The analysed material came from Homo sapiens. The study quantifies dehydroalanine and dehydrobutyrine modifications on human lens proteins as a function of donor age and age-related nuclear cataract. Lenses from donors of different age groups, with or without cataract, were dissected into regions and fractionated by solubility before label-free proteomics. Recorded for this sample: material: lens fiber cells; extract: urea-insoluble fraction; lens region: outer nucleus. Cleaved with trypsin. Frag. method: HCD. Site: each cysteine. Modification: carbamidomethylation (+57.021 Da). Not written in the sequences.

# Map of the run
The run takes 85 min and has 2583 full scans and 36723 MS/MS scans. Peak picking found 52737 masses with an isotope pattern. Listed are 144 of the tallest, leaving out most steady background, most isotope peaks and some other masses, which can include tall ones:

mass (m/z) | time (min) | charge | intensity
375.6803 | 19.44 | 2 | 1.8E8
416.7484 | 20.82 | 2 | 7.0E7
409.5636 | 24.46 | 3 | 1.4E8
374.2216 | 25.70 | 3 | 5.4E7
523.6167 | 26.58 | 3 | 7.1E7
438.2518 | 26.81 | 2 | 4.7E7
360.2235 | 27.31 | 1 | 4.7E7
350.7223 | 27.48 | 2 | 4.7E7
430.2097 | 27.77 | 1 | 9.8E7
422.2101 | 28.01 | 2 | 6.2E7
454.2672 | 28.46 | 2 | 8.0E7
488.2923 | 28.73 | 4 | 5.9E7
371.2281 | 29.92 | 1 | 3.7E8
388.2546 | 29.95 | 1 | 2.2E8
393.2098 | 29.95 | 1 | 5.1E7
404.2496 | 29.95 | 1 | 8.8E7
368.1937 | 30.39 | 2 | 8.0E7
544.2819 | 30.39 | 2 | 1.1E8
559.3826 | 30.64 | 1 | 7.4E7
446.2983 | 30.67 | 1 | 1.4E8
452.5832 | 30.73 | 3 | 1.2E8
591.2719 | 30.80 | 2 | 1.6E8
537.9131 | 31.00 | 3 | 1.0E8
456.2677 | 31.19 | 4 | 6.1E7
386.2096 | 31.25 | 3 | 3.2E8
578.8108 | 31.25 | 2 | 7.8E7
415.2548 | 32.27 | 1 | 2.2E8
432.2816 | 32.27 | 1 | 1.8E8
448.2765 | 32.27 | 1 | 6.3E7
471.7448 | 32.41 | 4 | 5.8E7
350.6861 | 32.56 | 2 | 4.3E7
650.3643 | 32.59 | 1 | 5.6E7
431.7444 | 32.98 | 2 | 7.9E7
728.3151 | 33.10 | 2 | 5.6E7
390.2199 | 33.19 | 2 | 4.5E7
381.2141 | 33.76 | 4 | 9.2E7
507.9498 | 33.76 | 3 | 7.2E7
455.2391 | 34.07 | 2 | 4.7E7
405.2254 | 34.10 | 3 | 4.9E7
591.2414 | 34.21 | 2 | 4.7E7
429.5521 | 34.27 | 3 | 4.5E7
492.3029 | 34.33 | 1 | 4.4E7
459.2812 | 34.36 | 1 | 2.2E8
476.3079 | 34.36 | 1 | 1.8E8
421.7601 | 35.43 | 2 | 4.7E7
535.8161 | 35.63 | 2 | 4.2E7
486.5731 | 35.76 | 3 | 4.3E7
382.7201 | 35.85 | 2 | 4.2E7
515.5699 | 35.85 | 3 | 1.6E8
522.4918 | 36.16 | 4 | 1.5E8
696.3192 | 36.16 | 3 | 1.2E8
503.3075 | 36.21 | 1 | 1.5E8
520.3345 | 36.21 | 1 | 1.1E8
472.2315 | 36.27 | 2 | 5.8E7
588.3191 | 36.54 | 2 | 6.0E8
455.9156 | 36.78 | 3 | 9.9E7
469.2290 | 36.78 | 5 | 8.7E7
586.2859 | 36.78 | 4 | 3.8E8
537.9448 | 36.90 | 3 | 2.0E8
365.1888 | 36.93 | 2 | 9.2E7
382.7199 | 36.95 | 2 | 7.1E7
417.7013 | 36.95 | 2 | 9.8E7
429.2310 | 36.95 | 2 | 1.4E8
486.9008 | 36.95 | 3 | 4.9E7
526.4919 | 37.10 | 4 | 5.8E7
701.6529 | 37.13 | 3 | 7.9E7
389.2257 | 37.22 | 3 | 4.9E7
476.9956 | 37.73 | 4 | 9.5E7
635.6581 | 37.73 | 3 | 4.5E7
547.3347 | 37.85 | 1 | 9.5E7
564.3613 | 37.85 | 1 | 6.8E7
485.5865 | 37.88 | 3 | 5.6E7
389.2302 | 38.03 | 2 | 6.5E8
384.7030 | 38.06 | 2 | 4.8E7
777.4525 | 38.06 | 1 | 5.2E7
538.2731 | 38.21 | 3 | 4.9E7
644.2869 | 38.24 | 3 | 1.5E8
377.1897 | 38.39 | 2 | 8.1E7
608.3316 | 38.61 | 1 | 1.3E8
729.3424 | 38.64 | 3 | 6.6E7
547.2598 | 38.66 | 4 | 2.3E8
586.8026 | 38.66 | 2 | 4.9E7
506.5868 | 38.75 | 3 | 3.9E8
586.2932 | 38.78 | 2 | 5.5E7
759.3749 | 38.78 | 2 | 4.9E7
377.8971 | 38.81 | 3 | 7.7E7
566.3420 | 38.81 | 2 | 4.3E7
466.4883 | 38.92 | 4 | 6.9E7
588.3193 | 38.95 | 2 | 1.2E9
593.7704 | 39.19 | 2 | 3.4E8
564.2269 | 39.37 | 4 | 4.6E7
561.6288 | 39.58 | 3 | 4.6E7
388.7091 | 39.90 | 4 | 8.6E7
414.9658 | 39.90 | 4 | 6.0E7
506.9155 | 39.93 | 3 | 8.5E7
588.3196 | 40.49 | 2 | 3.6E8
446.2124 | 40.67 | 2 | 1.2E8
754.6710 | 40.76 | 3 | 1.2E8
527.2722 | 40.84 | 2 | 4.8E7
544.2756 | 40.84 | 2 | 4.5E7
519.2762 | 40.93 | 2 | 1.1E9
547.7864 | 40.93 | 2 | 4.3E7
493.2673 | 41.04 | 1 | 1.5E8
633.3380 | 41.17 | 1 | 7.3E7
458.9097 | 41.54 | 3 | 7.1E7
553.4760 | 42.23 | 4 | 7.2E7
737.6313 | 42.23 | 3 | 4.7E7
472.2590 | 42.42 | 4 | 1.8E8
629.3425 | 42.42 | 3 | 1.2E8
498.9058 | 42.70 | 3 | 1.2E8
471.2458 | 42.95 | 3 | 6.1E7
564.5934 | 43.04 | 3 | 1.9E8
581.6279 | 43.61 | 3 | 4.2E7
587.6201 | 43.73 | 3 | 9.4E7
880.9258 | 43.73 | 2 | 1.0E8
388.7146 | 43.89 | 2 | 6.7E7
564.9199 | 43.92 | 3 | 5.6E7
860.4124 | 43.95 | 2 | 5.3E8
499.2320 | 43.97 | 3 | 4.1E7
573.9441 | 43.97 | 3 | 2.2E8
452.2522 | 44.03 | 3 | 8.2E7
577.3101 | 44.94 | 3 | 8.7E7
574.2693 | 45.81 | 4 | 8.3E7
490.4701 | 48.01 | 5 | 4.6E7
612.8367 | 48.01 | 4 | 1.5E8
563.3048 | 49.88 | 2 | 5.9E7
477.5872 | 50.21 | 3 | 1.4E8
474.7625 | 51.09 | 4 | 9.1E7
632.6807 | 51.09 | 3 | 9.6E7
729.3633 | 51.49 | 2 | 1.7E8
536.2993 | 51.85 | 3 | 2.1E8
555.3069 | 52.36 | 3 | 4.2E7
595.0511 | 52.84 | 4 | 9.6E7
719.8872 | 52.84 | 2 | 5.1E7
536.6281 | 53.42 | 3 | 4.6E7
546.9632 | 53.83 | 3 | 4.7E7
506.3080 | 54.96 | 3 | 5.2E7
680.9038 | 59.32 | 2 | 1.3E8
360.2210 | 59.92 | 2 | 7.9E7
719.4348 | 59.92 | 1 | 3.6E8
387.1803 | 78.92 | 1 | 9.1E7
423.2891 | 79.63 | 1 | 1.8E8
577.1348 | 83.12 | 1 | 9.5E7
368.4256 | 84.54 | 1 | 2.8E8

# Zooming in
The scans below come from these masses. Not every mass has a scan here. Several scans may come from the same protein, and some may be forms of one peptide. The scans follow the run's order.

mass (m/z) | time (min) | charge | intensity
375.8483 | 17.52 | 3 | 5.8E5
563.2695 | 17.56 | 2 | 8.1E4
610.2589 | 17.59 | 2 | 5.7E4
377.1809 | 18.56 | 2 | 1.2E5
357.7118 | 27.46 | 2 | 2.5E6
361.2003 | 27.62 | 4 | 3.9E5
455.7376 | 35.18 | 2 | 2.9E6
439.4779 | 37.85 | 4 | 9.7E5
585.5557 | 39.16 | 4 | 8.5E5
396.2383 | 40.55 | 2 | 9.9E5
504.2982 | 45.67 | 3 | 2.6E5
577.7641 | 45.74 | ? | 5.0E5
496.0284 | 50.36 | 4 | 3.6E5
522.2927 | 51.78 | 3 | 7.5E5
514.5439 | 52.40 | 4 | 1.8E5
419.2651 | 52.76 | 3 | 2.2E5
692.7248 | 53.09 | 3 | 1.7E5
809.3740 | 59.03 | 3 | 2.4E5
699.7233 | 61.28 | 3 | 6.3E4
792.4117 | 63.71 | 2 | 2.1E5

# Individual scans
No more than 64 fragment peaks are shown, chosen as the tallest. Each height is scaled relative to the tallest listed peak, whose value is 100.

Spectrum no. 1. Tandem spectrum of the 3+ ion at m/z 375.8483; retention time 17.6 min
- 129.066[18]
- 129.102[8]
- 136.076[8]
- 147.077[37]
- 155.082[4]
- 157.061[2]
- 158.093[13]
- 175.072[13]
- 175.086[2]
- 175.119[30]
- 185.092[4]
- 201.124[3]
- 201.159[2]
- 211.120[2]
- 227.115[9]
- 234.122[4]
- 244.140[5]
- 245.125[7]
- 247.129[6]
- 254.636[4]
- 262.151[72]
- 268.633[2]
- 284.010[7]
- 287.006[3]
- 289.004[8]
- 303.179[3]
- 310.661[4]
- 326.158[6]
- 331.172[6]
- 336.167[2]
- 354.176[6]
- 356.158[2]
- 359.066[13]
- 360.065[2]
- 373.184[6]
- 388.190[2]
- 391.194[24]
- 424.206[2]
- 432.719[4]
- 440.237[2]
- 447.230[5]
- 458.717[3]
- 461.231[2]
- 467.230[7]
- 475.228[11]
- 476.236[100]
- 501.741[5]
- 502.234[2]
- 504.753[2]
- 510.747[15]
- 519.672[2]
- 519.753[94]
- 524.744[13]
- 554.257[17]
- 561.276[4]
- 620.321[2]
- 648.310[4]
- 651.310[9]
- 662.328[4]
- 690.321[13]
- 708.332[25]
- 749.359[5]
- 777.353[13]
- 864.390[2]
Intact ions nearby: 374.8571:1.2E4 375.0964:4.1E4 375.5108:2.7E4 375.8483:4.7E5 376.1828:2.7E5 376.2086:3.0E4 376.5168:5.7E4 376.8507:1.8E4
Peak annotations: 175.119 y1+; 262.151 y2+; 391.194 y3+; 554.257 y4+; 651.310 y5+; 326.158 y5++; 708.332 y6+; 432.719 y7++; 476.236 y8++; 519.753 y9++; 175.072 b2+; 475.228 b5+; 864.390 b8+; 158.093 y1-NH3+; 244.140 y2-H2O+; 245.125 y2-NH3+; 373.184 y3-H2O+; 690.321 y6-H2O+; 424.206 y7-NH3++; 467.230 y8-H2O++; 510.747 y9-H2O++; 157.061 b2-H2O+; 147.077 a2+; 447.230 a5+; 155.082 GP internal; 331.172 SSR internal; 136.076 Y immonium
Putative IDs:
1) SSSRGPYESR - 0.99
Source protein: Hornerin (HRNR, Q86YZ3), a common contaminant

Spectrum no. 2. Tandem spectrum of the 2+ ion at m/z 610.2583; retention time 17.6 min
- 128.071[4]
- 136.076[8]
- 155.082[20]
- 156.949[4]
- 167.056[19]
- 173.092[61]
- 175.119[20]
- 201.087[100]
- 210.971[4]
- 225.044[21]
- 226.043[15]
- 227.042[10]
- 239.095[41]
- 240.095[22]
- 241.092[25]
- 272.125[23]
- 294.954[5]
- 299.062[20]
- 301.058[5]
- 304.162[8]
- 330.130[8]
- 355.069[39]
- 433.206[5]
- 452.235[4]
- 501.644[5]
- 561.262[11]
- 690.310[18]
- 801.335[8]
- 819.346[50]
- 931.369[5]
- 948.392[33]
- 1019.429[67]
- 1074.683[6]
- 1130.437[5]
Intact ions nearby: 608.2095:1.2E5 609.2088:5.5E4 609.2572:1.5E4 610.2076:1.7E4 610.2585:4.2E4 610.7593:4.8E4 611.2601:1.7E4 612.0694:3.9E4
Peak annotations: 175.119 y1+; 304.162 y2+; 561.262 y4+; 690.310 y5+; 819.346 y6+; 948.392 y7+; 1019.429 y8+; 201.087 b2+; 272.125 b3+; 801.335 y6-H2O+; 931.369 y7-NH3+; 173.092 a2+; 330.130 Q(+0.98)AE internal
Putative IDs:
1) AQ(+0.98)AEQ(+0.98)EEQER - 0.98
Source protein: MAP7 domain-containing protein 1 (MAP7D1, Q3KQU3)

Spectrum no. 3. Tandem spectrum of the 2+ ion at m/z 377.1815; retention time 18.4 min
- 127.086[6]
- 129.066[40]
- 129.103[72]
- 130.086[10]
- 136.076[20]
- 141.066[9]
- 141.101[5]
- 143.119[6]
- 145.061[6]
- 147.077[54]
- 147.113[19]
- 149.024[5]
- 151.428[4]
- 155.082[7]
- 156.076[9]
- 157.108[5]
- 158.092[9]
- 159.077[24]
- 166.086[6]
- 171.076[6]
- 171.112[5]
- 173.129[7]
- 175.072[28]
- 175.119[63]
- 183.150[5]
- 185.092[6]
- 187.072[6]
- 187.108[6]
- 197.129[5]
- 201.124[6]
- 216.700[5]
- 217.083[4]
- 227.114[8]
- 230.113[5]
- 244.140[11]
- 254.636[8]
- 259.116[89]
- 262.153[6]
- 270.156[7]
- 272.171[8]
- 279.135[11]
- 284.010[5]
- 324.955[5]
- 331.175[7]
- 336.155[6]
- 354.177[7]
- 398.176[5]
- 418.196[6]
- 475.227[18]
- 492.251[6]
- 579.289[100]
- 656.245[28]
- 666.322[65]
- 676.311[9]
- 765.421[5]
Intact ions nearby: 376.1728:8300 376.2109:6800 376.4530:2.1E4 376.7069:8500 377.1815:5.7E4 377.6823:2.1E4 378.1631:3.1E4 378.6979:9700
Against scan 1, this peptide measures about 372.17 Da lighter. Recurring here: that scan's b2+ and b5+. Shifted by that mass: that scan's y5+ to 279.135 (y2+ here), y6+ to 336.155 (y3+ here).
Peak annotations: 279.135 y2+; 336.155 y3+; 579.289 y5+; 666.322 y6+; 175.072 b2+; 475.227 b5+; 147.077 a2+; 331.175 SSR internal; 136.076 Y immonium
Putative IDs:
1) SSSRGPY - 0.95
Source protein: Hornerin (HRNR, Q86YZ3) (or a close relative), a common contaminant

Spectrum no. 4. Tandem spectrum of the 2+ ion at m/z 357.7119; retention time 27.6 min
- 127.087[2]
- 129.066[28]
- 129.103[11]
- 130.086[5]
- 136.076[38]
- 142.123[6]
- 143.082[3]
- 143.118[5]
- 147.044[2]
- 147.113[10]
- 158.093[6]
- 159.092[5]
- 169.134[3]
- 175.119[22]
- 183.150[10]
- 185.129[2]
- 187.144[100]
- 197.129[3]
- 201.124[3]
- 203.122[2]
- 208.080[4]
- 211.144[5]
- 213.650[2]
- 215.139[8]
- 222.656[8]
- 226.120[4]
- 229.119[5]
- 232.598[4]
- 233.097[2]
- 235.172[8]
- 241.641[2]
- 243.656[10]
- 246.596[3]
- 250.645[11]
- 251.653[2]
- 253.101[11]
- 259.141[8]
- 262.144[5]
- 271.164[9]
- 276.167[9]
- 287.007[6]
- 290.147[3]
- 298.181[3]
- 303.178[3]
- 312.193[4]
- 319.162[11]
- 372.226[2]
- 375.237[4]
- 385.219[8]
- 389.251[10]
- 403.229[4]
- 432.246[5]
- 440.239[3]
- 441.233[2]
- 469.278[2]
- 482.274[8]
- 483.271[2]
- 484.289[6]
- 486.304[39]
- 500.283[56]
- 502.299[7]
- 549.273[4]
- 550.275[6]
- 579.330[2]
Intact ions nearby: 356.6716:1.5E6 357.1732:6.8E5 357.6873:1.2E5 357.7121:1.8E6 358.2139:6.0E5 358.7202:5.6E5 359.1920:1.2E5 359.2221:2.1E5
Peak annotations: 147.113 y1+; 403.229 y4+; 500.283 y5+; 250.645 y5++; 215.139 b2+; 312.193 b3+; 129.103 y1-H2O+; 130.086 y1-NH3+; 385.219 y4-H2O+; 197.129 b2-H2O+; 187.144 a2+; 226.120 PAG internal
Putative IDs:
1) TLPAGQK - 0.50
Source protein: PH and SEC7 domain-containing protein 3 (PSD3, Q9NYI0) (or a close relative), if the peptide is right

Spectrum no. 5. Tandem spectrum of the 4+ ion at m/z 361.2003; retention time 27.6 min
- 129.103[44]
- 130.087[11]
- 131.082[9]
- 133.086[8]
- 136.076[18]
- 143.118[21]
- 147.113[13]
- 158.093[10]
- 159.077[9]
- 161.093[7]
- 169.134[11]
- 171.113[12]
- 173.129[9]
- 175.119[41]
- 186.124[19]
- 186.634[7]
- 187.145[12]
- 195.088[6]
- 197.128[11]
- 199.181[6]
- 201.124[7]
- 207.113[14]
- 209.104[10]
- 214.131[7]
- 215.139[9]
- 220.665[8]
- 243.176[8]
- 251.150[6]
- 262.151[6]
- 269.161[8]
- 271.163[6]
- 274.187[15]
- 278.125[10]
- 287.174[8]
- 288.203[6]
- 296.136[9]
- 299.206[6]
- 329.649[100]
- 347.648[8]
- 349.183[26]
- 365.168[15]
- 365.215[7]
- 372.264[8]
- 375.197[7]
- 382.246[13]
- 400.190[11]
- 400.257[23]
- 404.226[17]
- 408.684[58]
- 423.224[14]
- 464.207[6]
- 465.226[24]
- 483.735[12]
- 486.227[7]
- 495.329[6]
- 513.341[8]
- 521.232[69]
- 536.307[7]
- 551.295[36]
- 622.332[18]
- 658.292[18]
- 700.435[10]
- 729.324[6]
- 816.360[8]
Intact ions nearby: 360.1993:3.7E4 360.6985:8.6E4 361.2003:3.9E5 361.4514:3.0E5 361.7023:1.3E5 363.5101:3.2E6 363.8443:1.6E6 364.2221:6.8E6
Peak annotations: 175.119 y1+; 262.151 y2+; 349.183 y3+; 464.207 y4+; 521.232 y5+; 658.292 y6+; 329.649 y6++; 729.324 y7+; 365.168 y7++; 816.360 y8+; 408.684 y8++; 465.226 y9++; 186.124 b2+; 287.174 b3+; 400.257 b4+; 513.341 b5+; 423.224 b13+++; 158.093 y1-NH3+; 269.161 b3-H2O+; 382.246 b4-H2O+; 495.329 b5-H2O+; 131.082 SA-CO internal; 159.077 SA internal; 173.129 IS-CO internal; 187.145 TI-CO internal; 195.088 HG internal; 197.128 TI-H2O internal; 201.124 IS internal; 209.104 AH internal; 215.139 TI internal; 278.125 SAH-H2O internal; 296.136 SAH internal
Putative IDs:
1) GKTILISAHGN(+0.98)SSR - 0.98
Source protein: Bisphosphoglycerate mutase (BPGM, P07738)

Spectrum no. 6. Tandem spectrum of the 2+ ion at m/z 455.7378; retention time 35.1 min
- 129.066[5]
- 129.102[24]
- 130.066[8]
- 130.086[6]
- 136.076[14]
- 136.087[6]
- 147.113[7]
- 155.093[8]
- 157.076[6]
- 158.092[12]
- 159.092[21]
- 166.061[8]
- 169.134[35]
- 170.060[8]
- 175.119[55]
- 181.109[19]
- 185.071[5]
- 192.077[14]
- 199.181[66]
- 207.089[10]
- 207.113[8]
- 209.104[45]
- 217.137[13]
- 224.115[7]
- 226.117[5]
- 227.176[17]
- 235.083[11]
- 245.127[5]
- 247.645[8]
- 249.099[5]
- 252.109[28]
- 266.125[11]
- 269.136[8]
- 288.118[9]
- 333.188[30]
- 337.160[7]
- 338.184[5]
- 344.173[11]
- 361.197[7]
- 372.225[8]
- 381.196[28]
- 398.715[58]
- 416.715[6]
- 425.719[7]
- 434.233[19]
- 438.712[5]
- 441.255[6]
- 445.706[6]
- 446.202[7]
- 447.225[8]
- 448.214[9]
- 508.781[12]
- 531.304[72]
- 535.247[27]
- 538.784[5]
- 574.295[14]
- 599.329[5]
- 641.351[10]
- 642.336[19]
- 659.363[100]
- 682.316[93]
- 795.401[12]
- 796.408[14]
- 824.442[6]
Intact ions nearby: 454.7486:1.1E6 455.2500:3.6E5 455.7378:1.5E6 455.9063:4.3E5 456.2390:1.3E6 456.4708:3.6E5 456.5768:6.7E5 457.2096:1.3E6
Peak annotations: 175.119 y1+; 361.197 y2+; 659.363 y5+; 252.109 b2+; 158.092 y1-NH3+; 344.173 y2-NH3+; 642.336 y5-NH3+; 235.083 b2-NH3+; 224.115 a2+; 447.225 p-NH3++; 159.092 W immonium
Putative IDs:
1) HNANLWR - 0.75
Source protein: Protein Shroom3 (SHROOM3, Q8TF72), if the peptide is right

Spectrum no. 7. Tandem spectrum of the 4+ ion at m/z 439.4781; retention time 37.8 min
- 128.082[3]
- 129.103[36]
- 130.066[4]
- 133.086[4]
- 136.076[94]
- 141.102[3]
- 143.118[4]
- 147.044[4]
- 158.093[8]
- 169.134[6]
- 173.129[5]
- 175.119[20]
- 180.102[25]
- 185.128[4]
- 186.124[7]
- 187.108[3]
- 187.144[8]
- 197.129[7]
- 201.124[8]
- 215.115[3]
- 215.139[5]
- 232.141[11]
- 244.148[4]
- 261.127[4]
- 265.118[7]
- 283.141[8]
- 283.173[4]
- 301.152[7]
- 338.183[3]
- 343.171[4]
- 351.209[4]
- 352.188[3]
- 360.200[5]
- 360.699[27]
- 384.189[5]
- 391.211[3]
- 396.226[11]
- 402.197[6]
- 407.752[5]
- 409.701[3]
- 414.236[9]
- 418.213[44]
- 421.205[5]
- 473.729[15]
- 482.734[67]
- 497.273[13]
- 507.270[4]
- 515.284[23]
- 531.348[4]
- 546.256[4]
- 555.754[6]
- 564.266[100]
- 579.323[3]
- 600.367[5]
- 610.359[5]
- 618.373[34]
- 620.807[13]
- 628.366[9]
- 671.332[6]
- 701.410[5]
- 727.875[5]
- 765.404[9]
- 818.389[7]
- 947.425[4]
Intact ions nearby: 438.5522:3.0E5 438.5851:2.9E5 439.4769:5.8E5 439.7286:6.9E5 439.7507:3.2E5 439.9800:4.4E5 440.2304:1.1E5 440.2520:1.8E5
Peak annotations: 564.266 y11++; 620.807 y12++; 671.332 y13++; 414.236 b4+; 515.284 b5+; 628.366 b6+; 129.103 y1-H2O+; 186.124 y2-H2O+; 187.108 y2-NH3+; 555.754 y11-NH3++; 396.226 b4-H2O+; 497.273 b5-H2O+; 610.359 b6-H2O+
Putative IDs:
1) TKSPTLQ(+0.98)FSLESGSSGK - 0.30
Source protein: Isoform 2 of Fibroblast growth factor receptor 4 (FGFR4, P22455-2), if the peptide is right

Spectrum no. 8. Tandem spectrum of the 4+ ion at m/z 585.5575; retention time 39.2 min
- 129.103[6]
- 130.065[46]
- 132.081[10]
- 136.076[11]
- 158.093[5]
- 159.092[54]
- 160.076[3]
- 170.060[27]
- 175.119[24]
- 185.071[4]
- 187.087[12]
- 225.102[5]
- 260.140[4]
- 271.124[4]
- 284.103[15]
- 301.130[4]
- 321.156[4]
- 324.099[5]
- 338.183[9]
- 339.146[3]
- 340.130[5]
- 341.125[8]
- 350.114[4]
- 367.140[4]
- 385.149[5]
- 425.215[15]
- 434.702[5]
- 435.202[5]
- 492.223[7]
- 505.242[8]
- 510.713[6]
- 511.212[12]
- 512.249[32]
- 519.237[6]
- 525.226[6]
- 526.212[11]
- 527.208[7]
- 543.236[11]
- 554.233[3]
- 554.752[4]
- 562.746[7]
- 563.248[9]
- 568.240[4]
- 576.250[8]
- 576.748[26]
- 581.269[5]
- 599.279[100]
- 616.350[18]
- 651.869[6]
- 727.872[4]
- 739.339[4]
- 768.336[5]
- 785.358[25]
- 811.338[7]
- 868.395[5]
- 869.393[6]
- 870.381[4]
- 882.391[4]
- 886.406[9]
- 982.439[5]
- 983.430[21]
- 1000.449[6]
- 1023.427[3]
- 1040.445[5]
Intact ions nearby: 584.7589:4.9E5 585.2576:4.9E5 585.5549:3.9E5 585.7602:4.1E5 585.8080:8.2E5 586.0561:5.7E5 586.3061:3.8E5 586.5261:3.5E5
Peak annotations: none made
Putative IDs: no confident match

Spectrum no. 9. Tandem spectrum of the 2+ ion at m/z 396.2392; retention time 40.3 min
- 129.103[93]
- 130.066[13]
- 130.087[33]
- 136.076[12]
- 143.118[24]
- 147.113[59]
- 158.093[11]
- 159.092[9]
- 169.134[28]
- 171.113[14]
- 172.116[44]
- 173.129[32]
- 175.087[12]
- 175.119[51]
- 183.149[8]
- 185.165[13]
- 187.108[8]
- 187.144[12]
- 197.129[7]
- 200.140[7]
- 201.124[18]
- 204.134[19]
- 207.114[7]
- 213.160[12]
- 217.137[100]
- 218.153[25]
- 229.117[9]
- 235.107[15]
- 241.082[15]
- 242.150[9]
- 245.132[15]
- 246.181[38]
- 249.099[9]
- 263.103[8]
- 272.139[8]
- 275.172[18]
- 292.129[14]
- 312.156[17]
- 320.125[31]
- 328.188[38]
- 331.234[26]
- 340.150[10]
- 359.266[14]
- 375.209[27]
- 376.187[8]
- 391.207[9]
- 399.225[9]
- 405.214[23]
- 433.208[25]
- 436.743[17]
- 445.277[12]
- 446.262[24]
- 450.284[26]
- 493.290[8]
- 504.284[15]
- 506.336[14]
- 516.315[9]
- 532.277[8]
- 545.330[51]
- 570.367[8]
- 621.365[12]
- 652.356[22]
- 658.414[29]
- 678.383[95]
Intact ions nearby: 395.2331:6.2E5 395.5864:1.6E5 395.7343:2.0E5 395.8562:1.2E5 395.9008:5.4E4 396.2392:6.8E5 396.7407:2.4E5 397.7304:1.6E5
Peak annotations: 147.113 y1+; 246.181 y2+; 359.266 y3+; 506.336 y4+; 621.365 y5+; 678.383 y6+; 171.113 b2+; 433.208 b4+; 129.103 y1-H2O+; 130.087 y1-NH3+; 143.118 a2+; 405.214 a4+; 320.125 GN(+0.98)F internal; 376.187 N(+0.98)FI internal
Putative IDs:
1) IGN(+0.98)FIVK - 0.99
Source protein: Sorbitol dehydrogenase (SORD, Q00796)

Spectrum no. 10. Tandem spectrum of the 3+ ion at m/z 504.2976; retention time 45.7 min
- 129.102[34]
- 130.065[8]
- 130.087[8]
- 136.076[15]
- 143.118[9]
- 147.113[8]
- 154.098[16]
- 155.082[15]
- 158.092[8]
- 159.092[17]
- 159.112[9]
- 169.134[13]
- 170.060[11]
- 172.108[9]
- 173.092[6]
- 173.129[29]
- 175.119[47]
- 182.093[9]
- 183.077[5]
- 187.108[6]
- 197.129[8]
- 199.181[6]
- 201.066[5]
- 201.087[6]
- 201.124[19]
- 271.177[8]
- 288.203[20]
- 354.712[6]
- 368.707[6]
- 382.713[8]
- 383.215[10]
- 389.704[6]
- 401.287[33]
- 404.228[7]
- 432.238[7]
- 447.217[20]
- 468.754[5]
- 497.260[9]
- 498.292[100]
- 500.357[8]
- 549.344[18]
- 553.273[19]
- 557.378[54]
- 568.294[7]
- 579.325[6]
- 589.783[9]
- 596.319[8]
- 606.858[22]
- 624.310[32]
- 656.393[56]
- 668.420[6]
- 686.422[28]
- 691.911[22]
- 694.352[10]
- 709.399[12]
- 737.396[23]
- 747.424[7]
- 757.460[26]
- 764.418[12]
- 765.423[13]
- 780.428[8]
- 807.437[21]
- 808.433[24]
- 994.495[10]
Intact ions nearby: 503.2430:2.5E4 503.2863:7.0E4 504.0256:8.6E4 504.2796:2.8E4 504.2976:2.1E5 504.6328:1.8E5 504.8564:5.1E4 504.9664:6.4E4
Peak annotations: 175.119 y1+; 288.203 y2+; 401.287 y3+; 500.357 y4+; 557.378 y5+; 686.422 y6+; 757.460 y7+; 549.344 y10++; 606.858 y11++; 656.393 y12++; 691.911 y13++; 158.092 y1-NH3+; 182.093 b2-H2O+; 183.077 b2-NH3+; 553.273 b5-NH3+; 624.310 b6-NH3+; 737.396 b7-NH3+; 368.707 b7-H2O++; 808.433 b8-NH3+; 404.228 b8-H2O++; 468.754 b9-H2O++; 994.495 b10-NH3+; 497.260 b10-H2O++; 172.108 a2+; 271.177 a3+; 498.292 p-H2O+++; 173.092 AE-CO internal; 201.087 AE internal
Putative IDs:
1) QAVDRALAEGVLLR - 0.99
Source protein: Glutathione synthetase (GSS, P48637)

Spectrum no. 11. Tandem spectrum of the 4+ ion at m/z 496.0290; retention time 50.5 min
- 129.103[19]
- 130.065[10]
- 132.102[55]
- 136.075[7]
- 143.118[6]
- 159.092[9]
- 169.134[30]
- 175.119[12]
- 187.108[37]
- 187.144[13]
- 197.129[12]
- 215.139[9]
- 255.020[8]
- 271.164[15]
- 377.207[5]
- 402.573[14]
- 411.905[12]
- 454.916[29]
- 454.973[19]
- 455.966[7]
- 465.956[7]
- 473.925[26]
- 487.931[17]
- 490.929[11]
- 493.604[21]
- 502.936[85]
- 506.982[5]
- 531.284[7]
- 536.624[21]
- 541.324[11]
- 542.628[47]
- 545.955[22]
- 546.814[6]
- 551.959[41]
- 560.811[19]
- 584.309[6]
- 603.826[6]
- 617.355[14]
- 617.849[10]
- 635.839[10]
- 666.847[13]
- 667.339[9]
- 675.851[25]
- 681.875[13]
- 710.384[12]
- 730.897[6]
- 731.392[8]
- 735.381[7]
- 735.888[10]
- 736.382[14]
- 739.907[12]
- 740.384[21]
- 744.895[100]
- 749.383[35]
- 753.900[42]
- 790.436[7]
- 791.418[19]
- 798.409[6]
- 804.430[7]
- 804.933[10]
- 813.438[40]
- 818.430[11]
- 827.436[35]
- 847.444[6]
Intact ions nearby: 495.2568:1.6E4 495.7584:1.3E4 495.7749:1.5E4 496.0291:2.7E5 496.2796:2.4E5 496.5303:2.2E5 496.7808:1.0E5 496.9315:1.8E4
Peak annotations: none made
Putative IDs: not identified

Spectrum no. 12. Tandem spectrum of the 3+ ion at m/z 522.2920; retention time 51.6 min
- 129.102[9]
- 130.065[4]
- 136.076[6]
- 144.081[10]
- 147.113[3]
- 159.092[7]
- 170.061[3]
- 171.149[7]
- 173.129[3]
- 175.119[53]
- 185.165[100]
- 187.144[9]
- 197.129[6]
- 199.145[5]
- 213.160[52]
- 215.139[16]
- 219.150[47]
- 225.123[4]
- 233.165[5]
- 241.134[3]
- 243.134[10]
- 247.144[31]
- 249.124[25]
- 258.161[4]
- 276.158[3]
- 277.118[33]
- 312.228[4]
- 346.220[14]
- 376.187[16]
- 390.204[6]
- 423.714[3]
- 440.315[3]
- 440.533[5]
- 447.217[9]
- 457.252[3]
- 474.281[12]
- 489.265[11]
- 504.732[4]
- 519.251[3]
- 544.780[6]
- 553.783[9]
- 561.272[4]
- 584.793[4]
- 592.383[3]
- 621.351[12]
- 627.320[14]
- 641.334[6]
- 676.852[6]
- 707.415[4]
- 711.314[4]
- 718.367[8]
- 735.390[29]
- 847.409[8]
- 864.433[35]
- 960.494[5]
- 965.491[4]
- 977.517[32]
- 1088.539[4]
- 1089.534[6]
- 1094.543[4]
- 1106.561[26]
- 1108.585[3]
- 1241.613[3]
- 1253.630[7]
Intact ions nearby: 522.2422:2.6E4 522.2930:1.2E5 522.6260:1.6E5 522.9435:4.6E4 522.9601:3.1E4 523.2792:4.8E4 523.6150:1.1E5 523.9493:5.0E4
Peak annotations: 147.113 y1+; 276.158 y2+; 864.433 b7+; 129.102 y1-H2O+; 457.252 y8-H2O++; 847.409 b7-NH3+; 423.714 b7-H2O++
Putative IDs:
1) KDHRPETPSIKQ(+0.98)K - 0.20
2) KDHRPETPSIKQK selected as M+1 - 0.10
The 1 Da shift has two readings: isotope or deamidation.
Source protein: PH and SEC7 domain-containing protein 3 (PSD3, Q9NYI0), if the peptide is right

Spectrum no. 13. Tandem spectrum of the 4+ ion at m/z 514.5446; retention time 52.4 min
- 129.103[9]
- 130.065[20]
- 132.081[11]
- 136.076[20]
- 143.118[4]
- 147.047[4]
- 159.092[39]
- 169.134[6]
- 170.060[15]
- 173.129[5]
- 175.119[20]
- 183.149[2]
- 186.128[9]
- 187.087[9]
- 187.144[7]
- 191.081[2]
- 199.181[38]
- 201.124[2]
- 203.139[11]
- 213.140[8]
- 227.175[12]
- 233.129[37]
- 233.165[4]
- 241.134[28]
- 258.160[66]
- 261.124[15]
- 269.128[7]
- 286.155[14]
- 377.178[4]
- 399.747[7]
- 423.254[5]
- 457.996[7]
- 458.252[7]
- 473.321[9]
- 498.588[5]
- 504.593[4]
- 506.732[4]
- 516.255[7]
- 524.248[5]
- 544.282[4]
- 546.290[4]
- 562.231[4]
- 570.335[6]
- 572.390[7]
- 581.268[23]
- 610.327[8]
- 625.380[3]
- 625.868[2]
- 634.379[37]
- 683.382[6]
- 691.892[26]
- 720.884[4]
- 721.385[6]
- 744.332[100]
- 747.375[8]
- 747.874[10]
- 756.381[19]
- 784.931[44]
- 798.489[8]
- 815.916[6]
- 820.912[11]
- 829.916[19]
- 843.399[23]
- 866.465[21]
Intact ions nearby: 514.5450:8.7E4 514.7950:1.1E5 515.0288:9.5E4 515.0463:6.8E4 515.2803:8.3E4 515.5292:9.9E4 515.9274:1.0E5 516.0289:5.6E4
Peak annotations: 473.321 y4+; 572.390 y5+; 798.489 y7+; 399.747 y7++; 634.379 y11++; 423.254 y11+++; 691.892 y12++; 784.931 y13++; 866.465 y14++; 610.327 y15+++; 457.996 y15++++; 227.175 b2+; 129.103 y1-H2O+; 625.380 y11-H2O++; 625.868 y11-NH3++; 683.382 y12-NH3++; 199.181 a2+; 562.231 PYWN(+0.98) internal; 136.076 Y immonium; 159.092 W immonium
Putative IDs:
1) LLPYWN(+0.98)ERIAPEVLRGK - 0.99
Source protein: Bisphosphoglycerate mutase (BPGM, P07738)

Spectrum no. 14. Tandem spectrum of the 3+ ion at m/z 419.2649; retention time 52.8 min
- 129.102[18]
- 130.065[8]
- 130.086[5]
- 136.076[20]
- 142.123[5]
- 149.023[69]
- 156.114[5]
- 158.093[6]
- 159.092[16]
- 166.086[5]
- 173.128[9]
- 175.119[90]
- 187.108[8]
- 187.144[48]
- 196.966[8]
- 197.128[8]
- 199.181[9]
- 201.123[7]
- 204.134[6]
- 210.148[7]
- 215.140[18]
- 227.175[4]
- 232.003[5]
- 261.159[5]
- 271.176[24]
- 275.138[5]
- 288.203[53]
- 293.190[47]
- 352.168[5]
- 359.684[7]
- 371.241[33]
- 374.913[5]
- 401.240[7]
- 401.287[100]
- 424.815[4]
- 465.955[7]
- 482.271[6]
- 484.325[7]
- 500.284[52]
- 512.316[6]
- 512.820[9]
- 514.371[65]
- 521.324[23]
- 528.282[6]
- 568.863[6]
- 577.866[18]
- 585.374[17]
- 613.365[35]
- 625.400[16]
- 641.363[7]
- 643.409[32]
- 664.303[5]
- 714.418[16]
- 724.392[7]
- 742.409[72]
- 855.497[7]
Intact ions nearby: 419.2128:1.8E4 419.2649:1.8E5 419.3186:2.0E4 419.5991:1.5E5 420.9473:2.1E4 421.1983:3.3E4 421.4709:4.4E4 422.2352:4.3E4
Peak annotations: 175.119 y1+; 288.203 y2+; 401.287 y3+; 514.371 y4+; 643.409 y5+; 521.324 y8++; 577.866 y9++; 215.140 b2+; 371.241 b3+; 500.284 b4+; 613.365 b5+; 742.409 b6+; 855.497 b7+; 158.093 y1-NH3+; 271.176 y2-NH3+; 512.316 y8-H2O++; 568.863 y9-H2O++; 197.128 b2-H2O+; 482.271 b4-H2O+; 724.392 b6-H2O+; 187.144 a2+; 585.374 a5+; 714.418 a6+; 199.181 IL-CO internal; 227.175 IL internal
Putative IDs:
1) TLREIQ(+0.98)ILLR - 0.99
Source protein: Mitogen-activated protein kinase 3 (MAPK3, P27361)

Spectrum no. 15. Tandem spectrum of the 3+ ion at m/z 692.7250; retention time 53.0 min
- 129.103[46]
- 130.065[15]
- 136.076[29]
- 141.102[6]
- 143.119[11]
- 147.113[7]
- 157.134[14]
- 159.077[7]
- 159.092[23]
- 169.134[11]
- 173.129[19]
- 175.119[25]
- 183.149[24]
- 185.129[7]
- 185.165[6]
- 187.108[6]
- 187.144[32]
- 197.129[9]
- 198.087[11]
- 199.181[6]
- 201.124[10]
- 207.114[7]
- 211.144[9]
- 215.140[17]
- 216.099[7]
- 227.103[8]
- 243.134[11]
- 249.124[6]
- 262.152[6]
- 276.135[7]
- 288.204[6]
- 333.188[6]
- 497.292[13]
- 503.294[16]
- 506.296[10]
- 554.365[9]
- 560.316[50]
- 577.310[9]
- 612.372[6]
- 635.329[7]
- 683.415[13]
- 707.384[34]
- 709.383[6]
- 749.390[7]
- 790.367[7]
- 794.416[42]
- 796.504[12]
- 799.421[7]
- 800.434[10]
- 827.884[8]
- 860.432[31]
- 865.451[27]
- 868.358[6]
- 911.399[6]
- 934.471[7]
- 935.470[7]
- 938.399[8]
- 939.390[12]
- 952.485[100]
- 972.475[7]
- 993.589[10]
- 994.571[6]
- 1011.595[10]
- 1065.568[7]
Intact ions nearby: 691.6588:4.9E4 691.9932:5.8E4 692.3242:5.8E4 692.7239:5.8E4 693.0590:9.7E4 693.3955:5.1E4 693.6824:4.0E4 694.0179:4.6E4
Peak annotations: 175.119 y1+; 262.152 y2+; 333.188 y3+; 503.294 y5+; 560.316 y6+; 707.384 y7+; 794.416 y8+; 865.451 y9+; 952.485 y10+; 1065.568 y11+; 185.129 b2+; 554.365 b5+; 683.415 b6+; 506.296 b9++; 934.471 y10-H2O+; 497.292 b9-H2O++; 157.134 a2+; 159.077 SA internal; 173.129 IS-CO internal; 187.144 TI-CO internal; 197.129 TI-H2O internal; 198.087 NT-H2O internal; 201.124 IS internal; 215.140 TI internal; 216.099 NT internal; 243.134 IE internal; 935.470 y10-H2O+ isotope
Putative IDs:
1) ALKQIEINTISASFGGLASR - 0.99
Source protein: Glutathione synthetase (GSS, P48637)

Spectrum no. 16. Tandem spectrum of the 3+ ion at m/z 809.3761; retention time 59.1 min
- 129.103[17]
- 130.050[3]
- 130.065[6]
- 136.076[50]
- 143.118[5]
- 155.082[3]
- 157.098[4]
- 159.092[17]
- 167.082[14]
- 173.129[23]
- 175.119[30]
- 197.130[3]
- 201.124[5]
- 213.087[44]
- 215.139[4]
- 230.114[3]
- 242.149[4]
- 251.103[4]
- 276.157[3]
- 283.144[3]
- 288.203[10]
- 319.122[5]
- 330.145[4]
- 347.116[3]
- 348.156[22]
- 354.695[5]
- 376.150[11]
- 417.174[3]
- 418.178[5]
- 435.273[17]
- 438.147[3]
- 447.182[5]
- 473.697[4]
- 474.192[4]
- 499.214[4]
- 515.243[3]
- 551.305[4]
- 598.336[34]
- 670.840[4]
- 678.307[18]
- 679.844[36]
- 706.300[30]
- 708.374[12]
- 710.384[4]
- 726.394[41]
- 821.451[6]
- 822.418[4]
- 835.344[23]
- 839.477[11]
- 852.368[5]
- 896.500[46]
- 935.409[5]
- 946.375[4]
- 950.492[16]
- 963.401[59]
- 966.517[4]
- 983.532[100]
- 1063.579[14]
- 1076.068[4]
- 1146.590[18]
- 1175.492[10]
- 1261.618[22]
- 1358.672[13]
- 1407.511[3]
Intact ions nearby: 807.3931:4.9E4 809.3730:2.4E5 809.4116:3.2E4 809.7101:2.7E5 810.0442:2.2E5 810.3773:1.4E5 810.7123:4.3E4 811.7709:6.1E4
Peak annotations: none made
Putative IDs: unknown

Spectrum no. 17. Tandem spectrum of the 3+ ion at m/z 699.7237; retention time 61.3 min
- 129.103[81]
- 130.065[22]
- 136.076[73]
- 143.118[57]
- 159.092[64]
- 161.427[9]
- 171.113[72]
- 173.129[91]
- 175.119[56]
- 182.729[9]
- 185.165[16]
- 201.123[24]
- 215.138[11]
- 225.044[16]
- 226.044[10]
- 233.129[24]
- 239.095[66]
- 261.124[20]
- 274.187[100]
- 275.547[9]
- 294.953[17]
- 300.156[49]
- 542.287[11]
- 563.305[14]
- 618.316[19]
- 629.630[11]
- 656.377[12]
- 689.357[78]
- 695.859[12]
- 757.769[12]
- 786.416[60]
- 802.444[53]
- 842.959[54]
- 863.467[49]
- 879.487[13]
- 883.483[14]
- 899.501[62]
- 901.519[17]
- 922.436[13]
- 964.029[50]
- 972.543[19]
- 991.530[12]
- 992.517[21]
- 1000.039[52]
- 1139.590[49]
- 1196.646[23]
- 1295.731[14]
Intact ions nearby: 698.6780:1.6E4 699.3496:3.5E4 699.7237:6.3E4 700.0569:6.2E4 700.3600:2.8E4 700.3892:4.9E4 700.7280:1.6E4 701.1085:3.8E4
Peak annotations: 175.119 y1+; 274.187 y2+; 618.316 y5+; 689.357 y6+; 802.444 y7+; 901.519 y8+; 972.543 y9+; 786.416 y13++; 842.959 y14++; 899.501 y15++; 964.029 y16++; 171.113 b2+; 300.156 b3+; 563.305 b9++; 1196.646 b10+; 542.287 y10-NH3++; 143.118 a2+; 159.092 W immonium
Putative IDs:
1) VAQ(+0.98)LLERWQAVLAQTDVR - 0.99
Source protein: Plectin (PLEC, Q15149)

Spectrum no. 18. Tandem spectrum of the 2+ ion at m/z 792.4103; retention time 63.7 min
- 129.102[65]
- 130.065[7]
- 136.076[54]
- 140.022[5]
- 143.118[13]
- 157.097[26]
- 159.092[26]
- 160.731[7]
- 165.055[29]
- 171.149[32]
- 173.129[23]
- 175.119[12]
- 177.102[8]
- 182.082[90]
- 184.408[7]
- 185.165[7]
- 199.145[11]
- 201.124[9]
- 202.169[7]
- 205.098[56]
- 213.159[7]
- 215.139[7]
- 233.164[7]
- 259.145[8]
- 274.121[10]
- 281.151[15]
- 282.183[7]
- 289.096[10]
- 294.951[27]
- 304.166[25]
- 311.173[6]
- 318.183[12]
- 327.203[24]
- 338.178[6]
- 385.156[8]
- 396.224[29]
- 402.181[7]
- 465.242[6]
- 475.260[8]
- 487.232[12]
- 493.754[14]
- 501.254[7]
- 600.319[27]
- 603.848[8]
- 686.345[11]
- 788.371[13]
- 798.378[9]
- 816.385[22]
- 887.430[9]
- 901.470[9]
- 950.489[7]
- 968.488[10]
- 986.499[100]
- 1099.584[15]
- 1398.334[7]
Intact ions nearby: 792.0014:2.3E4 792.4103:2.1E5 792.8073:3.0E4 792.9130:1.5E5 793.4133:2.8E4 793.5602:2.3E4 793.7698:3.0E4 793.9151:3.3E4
Peak annotations: 182.082 y1+; 281.151 y2+; 199.145 b2+; 327.203 b3+; 487.232 b4+; 600.319 b5+; 986.499 b9+; 1099.584 b10+; 798.378 b7-H2O+; 968.488 b9-H2O+; 171.149 a2+; 129.102 GV-CO internal; 157.097 GV internal; 173.129 IS-CO internal; 177.102 FG-CO internal; 201.124 IS internal; 205.098 FG internal; 274.121 CI internal; 289.096 QC internal; 304.166 FGV internal; 318.183 GIF internal; 402.181 QCI internal; 501.254 VQCI internal; 136.076 Y immonium
Putative IDs:
1) VVQCISELGIFGVY - 0.99
Source protein: Glutathione synthetase (GSS, P48637)

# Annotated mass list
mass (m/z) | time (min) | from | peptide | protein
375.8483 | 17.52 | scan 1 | SSSRGPYESR | HRNR, a contaminant
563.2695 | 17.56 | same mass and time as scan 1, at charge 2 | SSSRGPYESR | HRNR, a contaminant
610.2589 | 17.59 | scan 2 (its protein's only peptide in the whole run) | AQ(+0.98)AEQ(+0.98)EEQER | MAP7D1 (rests on one peptide)
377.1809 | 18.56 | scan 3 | SSSRGPY | HRNR (or a close relative), a contaminant
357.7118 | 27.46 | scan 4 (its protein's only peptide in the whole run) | TLPAGQK (only a guess) | PSD3 (or a close relative), if the peptide is right (rests on one peptide)
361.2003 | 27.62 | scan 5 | GKTILISAHGN(+0.98)SSR | BPGM
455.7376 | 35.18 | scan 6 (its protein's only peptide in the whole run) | HNANLWR (uncertain) | SHROOM3, if the peptide is right (rests on one peptide)
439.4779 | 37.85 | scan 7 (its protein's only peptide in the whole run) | TKSPTLQ(+0.98)FSLESGSSGK (only a guess) | FGFR4, if the peptide is right (rests on one peptide)
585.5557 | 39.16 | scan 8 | unlabelled | -
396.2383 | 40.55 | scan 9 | IGN(+0.98)FIVK | SORD
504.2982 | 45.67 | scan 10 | QAVDRALAEGVLLR | GSS
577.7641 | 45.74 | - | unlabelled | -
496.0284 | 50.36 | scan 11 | unlabelled | -
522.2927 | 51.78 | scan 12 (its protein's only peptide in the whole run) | KDHRPETPSIKQ(+0.98)K (only a guess) | PSD3, if the peptide is right (rests on one peptide)
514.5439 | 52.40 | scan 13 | LLPYWN(+0.98)ERIAPEVLRGK | BPGM
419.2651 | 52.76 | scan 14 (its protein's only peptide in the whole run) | TLREIQ(+0.98)ILLR | MAPK3 (rests on one peptide)
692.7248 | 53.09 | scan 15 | ALKQIEINTISASFGGLASR | GSS
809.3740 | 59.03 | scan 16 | unlabelled | -
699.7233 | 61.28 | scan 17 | VAQ(+0.98)LLERWQAVLAQTDVR | PLEC
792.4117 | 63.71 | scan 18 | VVQCISELGIFGVY | GSS

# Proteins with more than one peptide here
- Scans 1 and 3: 2 peptides of Hornerin (HRNR, Q86YZ3), a common contaminant. These scans cover residues 568-574 and 1268-1277 of its 2850 residues. 1 of the peptides could also come from a close relative.
- Scans 5 and 13: 2 peptides of Bisphosphoglycerate mutase (BPGM, P07738). These scans cover residues 165-193 of its 259 residues.
- Scans 10, 15 and 18: 3 peptides of Glutathione synthetase (GSS, P48637). These scans cover residues 21-34, 139-158 and 419-432 of its 474 residues.